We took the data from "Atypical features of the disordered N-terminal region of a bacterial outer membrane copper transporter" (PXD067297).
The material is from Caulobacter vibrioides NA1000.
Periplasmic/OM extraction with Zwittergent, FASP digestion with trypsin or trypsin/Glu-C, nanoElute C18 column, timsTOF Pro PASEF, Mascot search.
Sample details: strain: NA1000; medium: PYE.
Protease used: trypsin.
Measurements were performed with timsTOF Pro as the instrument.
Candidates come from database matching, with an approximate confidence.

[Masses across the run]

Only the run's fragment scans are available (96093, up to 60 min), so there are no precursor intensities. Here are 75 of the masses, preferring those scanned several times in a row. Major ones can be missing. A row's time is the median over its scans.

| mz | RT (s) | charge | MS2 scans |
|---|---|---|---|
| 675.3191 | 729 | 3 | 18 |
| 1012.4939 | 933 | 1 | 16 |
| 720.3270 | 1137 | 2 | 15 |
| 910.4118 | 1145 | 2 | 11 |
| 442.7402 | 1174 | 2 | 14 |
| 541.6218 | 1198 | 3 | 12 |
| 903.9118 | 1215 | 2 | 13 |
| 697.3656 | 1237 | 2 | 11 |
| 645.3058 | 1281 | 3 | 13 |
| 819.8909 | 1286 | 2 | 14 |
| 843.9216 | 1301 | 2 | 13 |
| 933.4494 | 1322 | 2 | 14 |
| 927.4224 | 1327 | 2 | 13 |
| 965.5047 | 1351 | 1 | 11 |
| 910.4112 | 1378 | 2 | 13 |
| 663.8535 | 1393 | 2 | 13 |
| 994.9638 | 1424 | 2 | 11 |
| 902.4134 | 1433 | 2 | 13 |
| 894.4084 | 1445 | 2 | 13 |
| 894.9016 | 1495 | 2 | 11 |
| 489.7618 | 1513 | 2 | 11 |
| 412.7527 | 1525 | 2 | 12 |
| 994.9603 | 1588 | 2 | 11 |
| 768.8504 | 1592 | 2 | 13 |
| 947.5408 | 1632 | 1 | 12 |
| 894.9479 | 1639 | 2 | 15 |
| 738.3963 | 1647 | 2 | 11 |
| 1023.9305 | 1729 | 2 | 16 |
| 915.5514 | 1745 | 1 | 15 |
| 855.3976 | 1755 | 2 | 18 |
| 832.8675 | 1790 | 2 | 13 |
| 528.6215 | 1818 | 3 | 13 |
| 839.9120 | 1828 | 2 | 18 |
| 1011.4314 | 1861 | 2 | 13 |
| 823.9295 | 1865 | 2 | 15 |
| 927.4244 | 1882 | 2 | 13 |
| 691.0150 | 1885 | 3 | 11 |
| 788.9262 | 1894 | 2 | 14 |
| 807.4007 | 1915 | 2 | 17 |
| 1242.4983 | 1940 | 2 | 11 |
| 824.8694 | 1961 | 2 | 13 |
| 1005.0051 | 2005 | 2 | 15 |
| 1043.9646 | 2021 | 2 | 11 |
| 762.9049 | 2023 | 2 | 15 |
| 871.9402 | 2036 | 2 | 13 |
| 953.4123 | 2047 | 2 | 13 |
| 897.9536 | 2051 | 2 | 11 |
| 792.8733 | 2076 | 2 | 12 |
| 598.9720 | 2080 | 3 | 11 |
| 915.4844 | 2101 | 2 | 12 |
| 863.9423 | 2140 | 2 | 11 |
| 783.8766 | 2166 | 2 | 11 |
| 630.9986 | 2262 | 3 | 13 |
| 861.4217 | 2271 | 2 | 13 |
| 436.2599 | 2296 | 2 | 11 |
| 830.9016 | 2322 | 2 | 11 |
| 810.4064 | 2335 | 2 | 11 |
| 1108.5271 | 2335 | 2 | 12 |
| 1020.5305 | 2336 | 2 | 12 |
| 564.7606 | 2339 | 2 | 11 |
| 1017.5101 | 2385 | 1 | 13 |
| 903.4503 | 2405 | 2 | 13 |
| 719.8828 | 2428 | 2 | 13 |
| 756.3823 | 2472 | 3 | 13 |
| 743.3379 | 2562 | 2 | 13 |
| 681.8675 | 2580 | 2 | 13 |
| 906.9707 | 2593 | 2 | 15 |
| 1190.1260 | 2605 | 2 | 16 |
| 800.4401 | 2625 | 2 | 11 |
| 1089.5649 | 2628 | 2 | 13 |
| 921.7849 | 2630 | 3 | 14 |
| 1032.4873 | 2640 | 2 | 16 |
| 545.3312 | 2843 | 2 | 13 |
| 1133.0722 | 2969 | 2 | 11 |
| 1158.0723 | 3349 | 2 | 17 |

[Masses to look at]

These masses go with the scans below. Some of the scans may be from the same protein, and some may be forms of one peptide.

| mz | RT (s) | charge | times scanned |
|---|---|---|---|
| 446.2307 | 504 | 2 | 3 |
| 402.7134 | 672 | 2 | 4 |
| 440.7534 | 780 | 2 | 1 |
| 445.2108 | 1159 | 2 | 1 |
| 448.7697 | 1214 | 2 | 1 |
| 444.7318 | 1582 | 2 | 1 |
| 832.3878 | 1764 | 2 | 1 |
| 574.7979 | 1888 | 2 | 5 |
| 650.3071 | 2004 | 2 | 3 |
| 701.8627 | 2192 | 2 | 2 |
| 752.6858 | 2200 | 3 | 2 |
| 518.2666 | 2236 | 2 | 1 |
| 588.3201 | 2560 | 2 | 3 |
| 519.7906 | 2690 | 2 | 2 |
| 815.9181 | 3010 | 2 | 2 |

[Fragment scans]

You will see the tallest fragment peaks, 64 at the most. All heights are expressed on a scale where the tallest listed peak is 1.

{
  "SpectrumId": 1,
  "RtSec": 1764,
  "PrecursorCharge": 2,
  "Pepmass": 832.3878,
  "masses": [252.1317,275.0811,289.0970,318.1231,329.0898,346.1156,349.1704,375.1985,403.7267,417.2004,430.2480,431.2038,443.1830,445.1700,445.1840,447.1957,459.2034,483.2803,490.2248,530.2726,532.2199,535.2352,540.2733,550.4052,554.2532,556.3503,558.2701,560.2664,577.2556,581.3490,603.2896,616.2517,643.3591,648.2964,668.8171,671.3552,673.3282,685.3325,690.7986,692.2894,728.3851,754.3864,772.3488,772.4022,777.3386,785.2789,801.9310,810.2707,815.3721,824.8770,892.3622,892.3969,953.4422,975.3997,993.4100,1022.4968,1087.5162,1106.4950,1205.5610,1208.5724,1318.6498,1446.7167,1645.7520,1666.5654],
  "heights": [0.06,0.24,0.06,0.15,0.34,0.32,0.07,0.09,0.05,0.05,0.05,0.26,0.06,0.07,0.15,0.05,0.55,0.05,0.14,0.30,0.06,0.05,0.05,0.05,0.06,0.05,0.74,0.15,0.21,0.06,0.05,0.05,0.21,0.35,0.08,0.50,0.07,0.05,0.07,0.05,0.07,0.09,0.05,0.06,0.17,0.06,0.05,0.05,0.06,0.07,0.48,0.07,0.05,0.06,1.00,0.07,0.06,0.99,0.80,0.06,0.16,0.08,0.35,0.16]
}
Sequence: GC(cam)GAIVLTDEASDAER 99%
From: Glutamate synthase [NADPH] large chain (gltB, A0A0H3CDU5)
Matched peaks:
m/z 275.0811: b3
m/z 289.0970: int C(cam)GA
m/z 318.1231: a4
m/z 346.1156: b4
m/z 375.1985: y3
m/z 431.2038: a5
m/z 459.2034: b5
m/z 490.2248: y4
m/z 530.2726: a6
m/z 558.2701: b6
m/z 577.2556: y5
m/z 603.2896: y11++
m/z 643.3591: a7
m/z 648.2964: y6
m/z 671.3552: b7
m/z 754.3864: b8-H2O
m/z 772.4022: b8
m/z 777.3386: y7
m/z 892.3622: y8
m/z 975.3997: y9-H2O
m/z 993.4100: y9
m/z 1087.5162: b11
m/z 1106.4950: y10
m/z 1205.5610: y11
m/z 1318.6498: y12
m/z 1446.7167: y14

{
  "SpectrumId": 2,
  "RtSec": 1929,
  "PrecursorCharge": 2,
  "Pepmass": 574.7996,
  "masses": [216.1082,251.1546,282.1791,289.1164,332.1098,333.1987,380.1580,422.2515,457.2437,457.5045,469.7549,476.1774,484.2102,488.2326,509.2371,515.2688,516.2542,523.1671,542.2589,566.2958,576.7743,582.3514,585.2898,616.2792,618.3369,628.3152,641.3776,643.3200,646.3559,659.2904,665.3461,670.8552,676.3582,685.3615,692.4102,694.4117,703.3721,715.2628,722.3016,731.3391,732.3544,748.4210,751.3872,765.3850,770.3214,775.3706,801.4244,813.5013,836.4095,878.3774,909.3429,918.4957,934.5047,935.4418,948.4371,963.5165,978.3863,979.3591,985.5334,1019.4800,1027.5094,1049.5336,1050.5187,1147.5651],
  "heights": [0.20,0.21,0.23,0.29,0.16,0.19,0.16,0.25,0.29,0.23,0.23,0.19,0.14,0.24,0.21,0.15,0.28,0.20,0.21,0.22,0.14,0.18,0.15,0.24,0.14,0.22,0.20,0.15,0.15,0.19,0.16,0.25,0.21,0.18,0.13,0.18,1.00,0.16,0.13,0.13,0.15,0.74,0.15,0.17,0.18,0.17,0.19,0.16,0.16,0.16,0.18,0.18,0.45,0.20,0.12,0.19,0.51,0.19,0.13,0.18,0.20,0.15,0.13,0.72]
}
Sequence: not identified

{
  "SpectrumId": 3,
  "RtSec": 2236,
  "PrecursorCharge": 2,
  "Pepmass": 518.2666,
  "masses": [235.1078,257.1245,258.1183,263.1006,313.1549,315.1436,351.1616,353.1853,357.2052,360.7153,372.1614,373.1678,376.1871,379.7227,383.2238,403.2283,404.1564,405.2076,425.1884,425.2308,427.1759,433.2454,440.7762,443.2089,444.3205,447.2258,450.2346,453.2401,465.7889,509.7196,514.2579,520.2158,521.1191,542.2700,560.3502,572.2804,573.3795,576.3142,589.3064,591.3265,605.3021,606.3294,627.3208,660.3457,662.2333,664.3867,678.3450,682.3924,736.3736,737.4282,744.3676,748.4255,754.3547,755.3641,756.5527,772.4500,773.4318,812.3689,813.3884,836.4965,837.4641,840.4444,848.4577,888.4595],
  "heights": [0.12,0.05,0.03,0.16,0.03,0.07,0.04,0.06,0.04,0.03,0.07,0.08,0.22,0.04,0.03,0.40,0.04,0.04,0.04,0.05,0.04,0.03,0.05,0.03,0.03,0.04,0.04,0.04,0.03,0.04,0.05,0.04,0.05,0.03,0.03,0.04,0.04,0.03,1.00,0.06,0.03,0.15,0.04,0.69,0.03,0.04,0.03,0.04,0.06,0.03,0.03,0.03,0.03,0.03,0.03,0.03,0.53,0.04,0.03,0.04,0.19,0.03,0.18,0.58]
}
Sequence: FDLAWGQAK 99%
From: Methyltransferase (CCNA_01246, A0A0H3C7H4)
Matched peaks:
m/z 235.1078: a2
m/z 257.1245: int GQA
m/z 263.1006: b2
m/z 315.1436: int AWG
m/z 376.1871: b3
m/z 403.2283: y4
m/z 447.2258: b4
m/z 572.2804: y5-NH3
m/z 589.3064: y5
m/z 660.3457: y6
m/z 773.4318: y7
m/z 888.4595: y8

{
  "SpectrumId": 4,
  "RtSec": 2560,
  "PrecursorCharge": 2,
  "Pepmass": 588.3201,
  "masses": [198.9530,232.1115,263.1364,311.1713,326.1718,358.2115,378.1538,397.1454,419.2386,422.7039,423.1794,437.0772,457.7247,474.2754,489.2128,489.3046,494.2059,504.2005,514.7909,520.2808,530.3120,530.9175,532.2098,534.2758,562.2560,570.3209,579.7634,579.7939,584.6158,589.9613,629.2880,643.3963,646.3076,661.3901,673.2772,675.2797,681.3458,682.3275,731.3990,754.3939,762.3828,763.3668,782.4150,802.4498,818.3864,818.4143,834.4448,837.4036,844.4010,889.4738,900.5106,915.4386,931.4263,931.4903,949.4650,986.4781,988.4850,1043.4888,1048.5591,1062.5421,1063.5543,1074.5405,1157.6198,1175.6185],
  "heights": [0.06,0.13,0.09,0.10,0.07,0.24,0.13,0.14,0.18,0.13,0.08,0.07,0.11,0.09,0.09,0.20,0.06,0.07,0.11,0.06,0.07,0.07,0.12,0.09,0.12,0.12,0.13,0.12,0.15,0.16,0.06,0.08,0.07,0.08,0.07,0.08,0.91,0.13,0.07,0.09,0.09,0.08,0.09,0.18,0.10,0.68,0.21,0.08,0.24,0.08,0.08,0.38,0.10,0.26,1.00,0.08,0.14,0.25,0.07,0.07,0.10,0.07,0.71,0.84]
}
Sequence: none found

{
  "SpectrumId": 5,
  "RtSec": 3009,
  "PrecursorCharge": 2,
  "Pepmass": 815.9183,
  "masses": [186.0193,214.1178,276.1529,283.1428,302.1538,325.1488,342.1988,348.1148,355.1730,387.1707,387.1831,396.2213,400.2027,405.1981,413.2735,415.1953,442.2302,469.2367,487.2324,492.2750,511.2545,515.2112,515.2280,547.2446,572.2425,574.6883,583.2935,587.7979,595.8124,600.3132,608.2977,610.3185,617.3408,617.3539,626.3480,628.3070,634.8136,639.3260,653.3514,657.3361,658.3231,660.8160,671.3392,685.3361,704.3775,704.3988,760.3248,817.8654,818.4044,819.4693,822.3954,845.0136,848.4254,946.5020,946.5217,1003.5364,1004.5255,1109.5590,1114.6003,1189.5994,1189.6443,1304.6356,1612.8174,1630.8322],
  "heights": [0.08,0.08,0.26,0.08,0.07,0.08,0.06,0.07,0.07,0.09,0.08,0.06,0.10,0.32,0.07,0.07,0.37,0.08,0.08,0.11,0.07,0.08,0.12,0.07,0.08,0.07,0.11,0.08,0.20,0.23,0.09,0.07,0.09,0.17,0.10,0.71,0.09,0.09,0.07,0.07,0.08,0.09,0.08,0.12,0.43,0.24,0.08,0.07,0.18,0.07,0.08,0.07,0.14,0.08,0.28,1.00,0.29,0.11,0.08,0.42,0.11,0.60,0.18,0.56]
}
Sequence: GGVIDWGELSLVEEK 99%
From: Methyltransferase (CCNA_01246, A0A0H3C7H4)
Matched peaks:
m/z 214.1178: b3
m/z 276.1529: y2
m/z 342.1988: int LVE
m/z 387.1831: y3-H2O
m/z 405.1981: y3
m/z 413.2735: int LSLV
m/z 415.1953: int IDW
m/z 442.2302: b5
m/z 487.2324: y4-NH3
m/z 600.3132: y5-NH3
m/z 617.3539: y5
m/z 628.3070: b6
m/z 657.3361: a7
m/z 685.3361: b7
m/z 704.3775: y6
m/z 946.5020: y8
m/z 1003.5364: y9
m/z 1109.5590: b11-H2O
m/z 1189.5994: y10
m/z 1304.6356: y11
m/z 1630.8322: prec

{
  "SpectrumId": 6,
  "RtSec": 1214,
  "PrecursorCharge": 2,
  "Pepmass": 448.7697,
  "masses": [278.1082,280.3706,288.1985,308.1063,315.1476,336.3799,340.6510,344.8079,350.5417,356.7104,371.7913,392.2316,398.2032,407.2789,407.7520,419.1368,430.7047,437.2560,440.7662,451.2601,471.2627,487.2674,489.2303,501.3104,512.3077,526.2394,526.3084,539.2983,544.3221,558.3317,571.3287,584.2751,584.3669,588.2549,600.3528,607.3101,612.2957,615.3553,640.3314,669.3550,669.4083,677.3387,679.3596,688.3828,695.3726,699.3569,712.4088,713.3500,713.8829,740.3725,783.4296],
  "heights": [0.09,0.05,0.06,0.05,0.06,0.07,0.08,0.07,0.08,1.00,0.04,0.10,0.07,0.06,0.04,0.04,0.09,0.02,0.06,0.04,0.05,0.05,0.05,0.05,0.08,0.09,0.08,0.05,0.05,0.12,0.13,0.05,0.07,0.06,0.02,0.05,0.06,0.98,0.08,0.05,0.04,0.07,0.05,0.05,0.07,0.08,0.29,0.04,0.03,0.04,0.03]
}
Sequence: LAPGGGGVIR 99%
From: Alpha-glucosidase (CCNA_00838, A0A0H3C6M8)
Matched peaks:
m/z 288.1985: y2
m/z 356.7104: y8++
m/z 392.2316: y9++
m/z 501.3104: y5
m/z 558.3317: y6
m/z 615.3553: y7
m/z 695.3726: y8-NH3
m/z 712.4088: y8

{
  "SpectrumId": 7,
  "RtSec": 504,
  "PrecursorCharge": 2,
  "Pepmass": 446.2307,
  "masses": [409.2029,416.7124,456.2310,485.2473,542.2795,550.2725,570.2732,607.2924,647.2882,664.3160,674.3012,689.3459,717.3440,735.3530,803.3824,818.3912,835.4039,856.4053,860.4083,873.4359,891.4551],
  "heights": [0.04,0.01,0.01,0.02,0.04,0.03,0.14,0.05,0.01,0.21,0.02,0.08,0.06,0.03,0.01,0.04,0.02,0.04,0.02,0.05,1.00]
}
Sequence: GR(me)GGGGGGFR 85%
From: Keratin, type II cytoskeletal 2 epidermal (KRT2, P35908, Homo sapiens) (or a close relative), a common contaminant
Matched peaks:
m/z 409.2029: y9-NH3++
m/z 456.2310: b6
m/z 542.2795: a8
m/z 550.2725: y6
m/z 570.2732: b8
m/z 607.2924: y7
m/z 647.2882: y8-NH3
m/z 664.3160: y8
m/z 689.3459: a9
m/z 717.3440: b9
m/z 891.4551: prec

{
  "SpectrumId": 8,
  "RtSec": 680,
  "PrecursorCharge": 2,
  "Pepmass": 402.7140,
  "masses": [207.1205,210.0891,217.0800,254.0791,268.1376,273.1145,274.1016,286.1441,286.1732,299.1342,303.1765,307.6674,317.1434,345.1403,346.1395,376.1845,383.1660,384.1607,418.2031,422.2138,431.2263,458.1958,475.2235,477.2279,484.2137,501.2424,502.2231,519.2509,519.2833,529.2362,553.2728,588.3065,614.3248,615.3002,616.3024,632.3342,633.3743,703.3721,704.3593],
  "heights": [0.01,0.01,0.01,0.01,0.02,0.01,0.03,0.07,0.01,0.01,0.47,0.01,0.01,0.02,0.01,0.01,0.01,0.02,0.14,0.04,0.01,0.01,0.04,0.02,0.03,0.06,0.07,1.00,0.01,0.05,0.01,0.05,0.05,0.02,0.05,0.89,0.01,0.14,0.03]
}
Sequence: TAITDGAR 99%
From: Peptidoglycan-associated lipoprotein (pal, A0A0H3CC28)
Matched peaks:
m/z 217.0800: int TD
m/z 274.1016: int TDG
m/z 286.1732: b3
m/z 303.1765: y3
m/z 307.6674: y6-H2O++
m/z 345.1403: int TDGA
m/z 418.2031: y4
m/z 501.2424: y5-H2O
m/z 502.2231: y5-NH3
m/z 519.2509: y5
m/z 614.3248: y6-H2O
m/z 632.3342: y6
m/z 703.3721: y7

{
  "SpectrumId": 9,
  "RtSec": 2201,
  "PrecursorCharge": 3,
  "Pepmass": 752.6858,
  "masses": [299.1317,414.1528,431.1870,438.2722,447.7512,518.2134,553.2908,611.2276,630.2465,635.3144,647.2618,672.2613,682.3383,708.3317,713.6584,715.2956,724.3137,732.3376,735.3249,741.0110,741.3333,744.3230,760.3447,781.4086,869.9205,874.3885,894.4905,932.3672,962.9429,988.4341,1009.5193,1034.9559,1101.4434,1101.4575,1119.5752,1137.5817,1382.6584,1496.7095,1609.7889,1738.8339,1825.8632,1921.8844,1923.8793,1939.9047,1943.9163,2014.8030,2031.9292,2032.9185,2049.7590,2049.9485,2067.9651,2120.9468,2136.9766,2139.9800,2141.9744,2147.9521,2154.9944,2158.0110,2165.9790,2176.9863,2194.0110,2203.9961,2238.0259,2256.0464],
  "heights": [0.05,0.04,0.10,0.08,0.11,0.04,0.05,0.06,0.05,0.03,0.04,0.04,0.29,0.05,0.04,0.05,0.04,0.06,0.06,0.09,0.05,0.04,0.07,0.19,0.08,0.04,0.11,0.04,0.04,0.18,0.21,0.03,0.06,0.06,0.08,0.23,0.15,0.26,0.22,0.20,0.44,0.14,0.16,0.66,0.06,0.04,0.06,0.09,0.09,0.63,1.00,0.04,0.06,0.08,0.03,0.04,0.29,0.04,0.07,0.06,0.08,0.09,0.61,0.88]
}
Sequence: TSQNSELNNMQDLVEDYKK 99%
From: Keratin, type II cytoskeletal 2 epidermal (KRT2, P35908, Homo sapiens) (or a close relative), a common contaminant
Matched peaks:
m/z 299.1317: b3-H2O
m/z 431.1870: b4
m/z 438.2722: y3
m/z 447.7512: y7++
m/z 518.2134: b5
m/z 553.2908: y4
m/z 647.2618: b6
m/z 682.3383: y5
m/z 760.3447: b7
m/z 781.4086: y6
m/z 869.9205: y14++
m/z 874.3885: b8
m/z 894.4905: y7
m/z 988.4341: b9
m/z 1009.5193: y8
m/z 1101.4575: b10-H2O
m/z 1119.5752: y9-H2O
m/z 1137.5817: y9
m/z 1382.6584: y11
m/z 1496.7095: y12
m/z 1609.7889: y13
m/z 1738.8339: y14
m/z 1825.8632: y15
m/z 1921.8844: y16-H2O
m/z 1939.9047: y16
m/z 2049.9485: y17-H2O
m/z 2067.9651: y17
m/z 2136.9766: y18-H2O
m/z 2154.9944: y18
m/z 2256.0464: prec

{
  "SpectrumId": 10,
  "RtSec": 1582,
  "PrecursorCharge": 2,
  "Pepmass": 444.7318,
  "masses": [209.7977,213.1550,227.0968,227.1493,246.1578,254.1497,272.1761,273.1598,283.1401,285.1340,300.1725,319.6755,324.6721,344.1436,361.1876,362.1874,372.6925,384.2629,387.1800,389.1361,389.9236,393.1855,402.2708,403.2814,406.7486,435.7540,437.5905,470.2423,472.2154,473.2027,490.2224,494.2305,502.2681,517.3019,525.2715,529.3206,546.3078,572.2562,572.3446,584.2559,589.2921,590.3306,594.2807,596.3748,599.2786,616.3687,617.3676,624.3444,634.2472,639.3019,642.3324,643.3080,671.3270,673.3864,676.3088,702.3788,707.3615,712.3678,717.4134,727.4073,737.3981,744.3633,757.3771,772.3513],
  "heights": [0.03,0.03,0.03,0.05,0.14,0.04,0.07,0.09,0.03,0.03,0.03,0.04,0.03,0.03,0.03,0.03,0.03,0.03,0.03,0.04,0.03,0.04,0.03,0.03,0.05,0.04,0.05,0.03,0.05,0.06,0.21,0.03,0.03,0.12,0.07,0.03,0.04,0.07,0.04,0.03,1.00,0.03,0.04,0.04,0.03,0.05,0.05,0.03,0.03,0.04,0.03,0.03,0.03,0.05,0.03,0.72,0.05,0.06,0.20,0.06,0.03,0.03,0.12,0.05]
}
Sequence: WIVEDAR 99%
From: Methyltransferase (CCNA_01246, A0A0H3C7H4)
Matched peaks:
m/z 246.1578: y2
m/z 272.1761: a2
m/z 300.1725: b2
m/z 344.1436: int VED
m/z 361.1876: y3
m/z 472.2154: y4-H2O
m/z 473.2027: y4-NH3
m/z 490.2224: y4
m/z 572.2562: y5-NH3
m/z 589.2921: y5
m/z 643.3080: b5
m/z 702.3788: y6

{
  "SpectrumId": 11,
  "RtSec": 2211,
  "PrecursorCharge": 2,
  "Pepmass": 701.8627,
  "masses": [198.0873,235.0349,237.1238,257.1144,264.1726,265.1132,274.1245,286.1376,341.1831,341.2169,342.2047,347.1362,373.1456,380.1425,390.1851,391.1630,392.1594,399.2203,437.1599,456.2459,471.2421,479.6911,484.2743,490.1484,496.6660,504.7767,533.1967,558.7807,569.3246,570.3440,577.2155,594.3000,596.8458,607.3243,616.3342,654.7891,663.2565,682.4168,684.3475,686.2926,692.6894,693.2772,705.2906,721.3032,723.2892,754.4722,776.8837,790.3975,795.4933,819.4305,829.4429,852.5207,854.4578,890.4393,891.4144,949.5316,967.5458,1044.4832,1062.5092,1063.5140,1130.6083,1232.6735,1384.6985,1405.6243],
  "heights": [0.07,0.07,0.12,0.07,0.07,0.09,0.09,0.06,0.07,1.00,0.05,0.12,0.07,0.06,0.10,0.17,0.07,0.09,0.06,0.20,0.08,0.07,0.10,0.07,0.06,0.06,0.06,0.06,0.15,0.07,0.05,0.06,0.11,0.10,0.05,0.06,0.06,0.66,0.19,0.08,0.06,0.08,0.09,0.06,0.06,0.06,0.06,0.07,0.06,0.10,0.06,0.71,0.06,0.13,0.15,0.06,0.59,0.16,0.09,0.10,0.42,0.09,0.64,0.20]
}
Sequence: GNTYDGIILDPPK 99%
From: Methyltransferase (CCNA_01246, A0A0H3C7H4)
Matched peaks:
m/z 286.1376: int DGI
m/z 341.2169: y3
m/z 342.2047: int ILD
m/z 380.1425: int TYD
m/z 399.2203: int DGII
m/z 456.2459: y4
m/z 484.2743: y9++
m/z 533.1967: b5-H2O
m/z 569.3246: y5
m/z 607.3243: y11-H2O++
m/z 616.3342: y11++
m/z 682.4168: y6
m/z 721.3032: b7
m/z 795.4933: y7
m/z 852.5207: y8
m/z 949.5316: y9-H2O
m/z 967.5458: y9
m/z 1044.4832: b10-H2O
m/z 1062.5092: b10
m/z 1063.5140: b10 13C
m/z 1130.6083: y10

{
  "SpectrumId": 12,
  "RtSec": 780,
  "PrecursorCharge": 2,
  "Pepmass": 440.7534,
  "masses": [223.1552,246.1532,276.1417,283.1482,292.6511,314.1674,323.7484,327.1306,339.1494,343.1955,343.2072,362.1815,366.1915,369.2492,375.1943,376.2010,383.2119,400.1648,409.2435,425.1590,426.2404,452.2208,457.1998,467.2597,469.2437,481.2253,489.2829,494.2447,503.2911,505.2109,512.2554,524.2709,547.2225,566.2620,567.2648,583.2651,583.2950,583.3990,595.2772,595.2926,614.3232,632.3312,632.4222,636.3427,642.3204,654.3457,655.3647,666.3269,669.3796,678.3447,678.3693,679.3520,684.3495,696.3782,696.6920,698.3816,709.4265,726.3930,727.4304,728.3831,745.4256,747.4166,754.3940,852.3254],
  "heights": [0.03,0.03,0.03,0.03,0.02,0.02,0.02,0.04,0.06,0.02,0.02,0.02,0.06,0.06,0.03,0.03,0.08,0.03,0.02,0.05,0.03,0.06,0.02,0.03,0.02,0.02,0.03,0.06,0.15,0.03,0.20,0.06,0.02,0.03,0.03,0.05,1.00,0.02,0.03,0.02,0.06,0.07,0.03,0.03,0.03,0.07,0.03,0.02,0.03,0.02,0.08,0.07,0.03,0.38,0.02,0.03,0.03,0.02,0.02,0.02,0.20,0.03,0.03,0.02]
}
Sequence: ALIAEHAR 99%
From: Glutamate synthase [NADPH] large chain (gltB, A0A0H3CDU5)
Matched peaks:
m/z 246.1532: y2
m/z 283.1482: y5-H2O++
m/z 314.1674: int IAE
m/z 366.1915: y3-NH3
m/z 369.2492: b4
m/z 383.2119: y3
m/z 494.2447: y4-H2O
m/z 512.2554: y4
m/z 566.2620: y5-NH3
m/z 583.2950: y5
m/z 678.3693: y6-H2O
m/z 679.3520: y6-NH3
m/z 696.3782: y6

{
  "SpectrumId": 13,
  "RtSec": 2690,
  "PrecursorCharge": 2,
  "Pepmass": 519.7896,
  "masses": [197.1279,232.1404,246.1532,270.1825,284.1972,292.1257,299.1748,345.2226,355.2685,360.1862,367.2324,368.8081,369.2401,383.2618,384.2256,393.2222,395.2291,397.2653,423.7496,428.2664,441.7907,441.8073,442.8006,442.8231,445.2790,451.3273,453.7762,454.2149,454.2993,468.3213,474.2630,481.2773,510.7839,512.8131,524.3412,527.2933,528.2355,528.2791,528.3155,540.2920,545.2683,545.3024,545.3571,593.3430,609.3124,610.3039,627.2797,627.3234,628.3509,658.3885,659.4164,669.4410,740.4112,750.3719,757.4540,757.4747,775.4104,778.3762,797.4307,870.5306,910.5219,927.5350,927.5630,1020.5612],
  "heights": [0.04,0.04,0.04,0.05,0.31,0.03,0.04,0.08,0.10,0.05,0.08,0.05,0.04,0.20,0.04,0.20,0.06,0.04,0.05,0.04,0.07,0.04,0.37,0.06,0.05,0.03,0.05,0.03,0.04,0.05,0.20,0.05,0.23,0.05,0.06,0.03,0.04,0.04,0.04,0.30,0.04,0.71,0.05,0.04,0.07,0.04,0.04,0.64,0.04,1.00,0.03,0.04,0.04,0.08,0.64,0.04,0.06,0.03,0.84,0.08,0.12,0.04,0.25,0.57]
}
Sequence: QIGLSFFAR 99%
From: Methyltransferase (CCNA_01246, A0A0H3C7H4)
Matched peaks:
m/z 246.1532: y2
m/z 284.1972: int IGL
m/z 299.1748: b3
m/z 393.2222: y3
m/z 395.2291: b4-NH3
m/z 481.2773: b5-H2O
m/z 510.7839: prec-H2O++
m/z 540.2920: y4
m/z 609.3124: y5-H2O
m/z 610.3039: y5-NH3
m/z 627.3234: y5
m/z 628.3509: b6-H2O
m/z 740.4112: y6
m/z 775.4104: b7-H2O
m/z 797.4307: y7
m/z 910.5219: y8

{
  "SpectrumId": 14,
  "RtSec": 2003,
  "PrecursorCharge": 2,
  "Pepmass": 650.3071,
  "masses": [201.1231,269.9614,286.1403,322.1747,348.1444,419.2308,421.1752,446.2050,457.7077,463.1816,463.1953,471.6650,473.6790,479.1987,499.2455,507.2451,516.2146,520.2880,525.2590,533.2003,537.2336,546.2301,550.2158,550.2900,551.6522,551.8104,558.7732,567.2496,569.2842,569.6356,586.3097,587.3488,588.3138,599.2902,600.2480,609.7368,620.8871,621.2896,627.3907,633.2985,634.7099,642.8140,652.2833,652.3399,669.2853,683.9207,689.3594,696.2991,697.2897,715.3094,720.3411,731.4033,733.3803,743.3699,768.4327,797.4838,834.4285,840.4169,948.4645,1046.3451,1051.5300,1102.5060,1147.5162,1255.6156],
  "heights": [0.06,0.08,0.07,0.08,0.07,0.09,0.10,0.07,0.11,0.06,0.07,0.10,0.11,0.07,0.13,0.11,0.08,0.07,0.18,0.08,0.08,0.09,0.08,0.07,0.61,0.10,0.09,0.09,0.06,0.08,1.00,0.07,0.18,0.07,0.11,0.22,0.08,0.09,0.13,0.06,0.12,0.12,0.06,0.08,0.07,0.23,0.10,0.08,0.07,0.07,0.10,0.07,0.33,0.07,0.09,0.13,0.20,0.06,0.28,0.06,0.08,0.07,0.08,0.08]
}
Sequence: YSTNTFPQWR 99%
From: Glutamate synthase [NADPH] large chain (gltB, A0A0H3CDU5)
Matched peaks:
m/z 525.2590: y8++
m/z 550.2158: b5-NH3
m/z 567.2496: b5
m/z 569.2842: y4-NH3
m/z 586.3097: y4
m/z 696.2991: b6-H2O
m/z 697.2897: b6-NH3
m/z 733.3803: y5
m/z 834.4285: y6
m/z 948.4645: y7

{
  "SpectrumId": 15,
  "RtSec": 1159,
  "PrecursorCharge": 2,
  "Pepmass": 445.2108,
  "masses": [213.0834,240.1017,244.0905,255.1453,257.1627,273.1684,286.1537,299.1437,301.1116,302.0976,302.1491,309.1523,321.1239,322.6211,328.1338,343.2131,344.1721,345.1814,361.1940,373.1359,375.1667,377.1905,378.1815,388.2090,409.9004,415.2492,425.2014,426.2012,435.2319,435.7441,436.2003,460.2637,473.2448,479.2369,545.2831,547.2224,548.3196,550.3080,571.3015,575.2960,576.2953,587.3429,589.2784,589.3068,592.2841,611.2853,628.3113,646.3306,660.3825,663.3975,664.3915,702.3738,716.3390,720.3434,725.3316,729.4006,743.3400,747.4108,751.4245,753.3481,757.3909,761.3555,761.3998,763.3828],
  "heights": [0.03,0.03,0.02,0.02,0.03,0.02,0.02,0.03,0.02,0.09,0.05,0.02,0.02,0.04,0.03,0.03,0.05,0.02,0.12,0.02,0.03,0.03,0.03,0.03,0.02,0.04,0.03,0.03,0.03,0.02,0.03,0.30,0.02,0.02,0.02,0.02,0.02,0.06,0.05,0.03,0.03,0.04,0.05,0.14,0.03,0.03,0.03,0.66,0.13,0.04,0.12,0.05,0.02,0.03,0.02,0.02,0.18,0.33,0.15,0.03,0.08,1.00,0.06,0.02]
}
Sequence: GADGEVWR 99%
From: Methyltransferase (CCNA_01246, A0A0H3C7H4)
Matched peaks:
m/z 244.0905: b3
m/z 286.1537: y4-H2O++
m/z 301.1116: b4
m/z 302.0976: int DGE
m/z 344.1721: y2-NH3
m/z 361.1940: y2
m/z 373.1359: int ADGE
m/z 436.2003: prec-H2O++
m/z 460.2637: y3
m/z 571.3015: y4-H2O
m/z 589.3068: y4
m/z 628.3113: y5-H2O
m/z 646.3306: y5
m/z 743.3400: y6-H2O
m/z 761.3555: y6

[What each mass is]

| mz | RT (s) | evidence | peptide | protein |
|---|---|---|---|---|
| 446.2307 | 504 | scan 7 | GR(me)GGGGGGFR | KRT2 of Homo sapiens (or a close relative), a contaminant |
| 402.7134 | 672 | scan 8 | TAITDGAR | pal |
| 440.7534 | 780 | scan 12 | ALIAEHAR | gltB |
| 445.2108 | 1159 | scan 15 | GADGEVWR | Methyltransferase (A0A0H3C7H4) |
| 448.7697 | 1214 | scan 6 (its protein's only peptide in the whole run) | LAPGGGGVIR | Alpha-glucosidase (A0A0H3C6M8) (rests on one peptide) |
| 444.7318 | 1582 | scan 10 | WIVEDAR | Methyltransferase (A0A0H3C7H4) |
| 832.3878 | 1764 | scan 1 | GC(cam)GAIVLTDEASDAER | gltB |
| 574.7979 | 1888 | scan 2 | unassigned | - |
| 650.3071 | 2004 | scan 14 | YSTNTFPQWR | gltB |
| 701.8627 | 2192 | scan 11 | GNTYDGIILDPPK | Methyltransferase (A0A0H3C7H4) |
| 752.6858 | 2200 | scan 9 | TSQNSELNNMQDLVEDYKK | KRT2 of Homo sapiens (or a close relative), a contaminant |
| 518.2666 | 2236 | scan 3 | FDLAWGQAK | Methyltransferase (A0A0H3C7H4) |
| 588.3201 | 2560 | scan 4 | unassigned | - |
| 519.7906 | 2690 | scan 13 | QIGLSFFAR | Methyltransferase (A0A0H3C7H4) |
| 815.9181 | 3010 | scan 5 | GGVIDWGELSLVEEK | Methyltransferase (A0A0H3C7H4) |

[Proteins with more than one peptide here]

- Scans 1, 12 and 14: 3 peptides of Glutamate synthase [NADPH] large chain (gltB, A0A0H3CDU5). These scans cover residues 240-249, 629-644 and 1454-1461 of its 1508 residues.
- Scans 3, 5, 10, 11, 13 and 15: 6 peptides of Methyltransferase (CCNA_01246, A0A0H3C7H4). These scans cover residues 85-93, 184-190, 200-212, 216-223, 272-286 and 290-298 of its 303 residues.
- Scans 7 and 9: 2 peptides of Keratin, type II cytoskeletal 2 epidermal (KRT2, P35908, Homo sapiens), a common contaminant. These scans cover residues 11-20 and 248-266 of its 639 residues.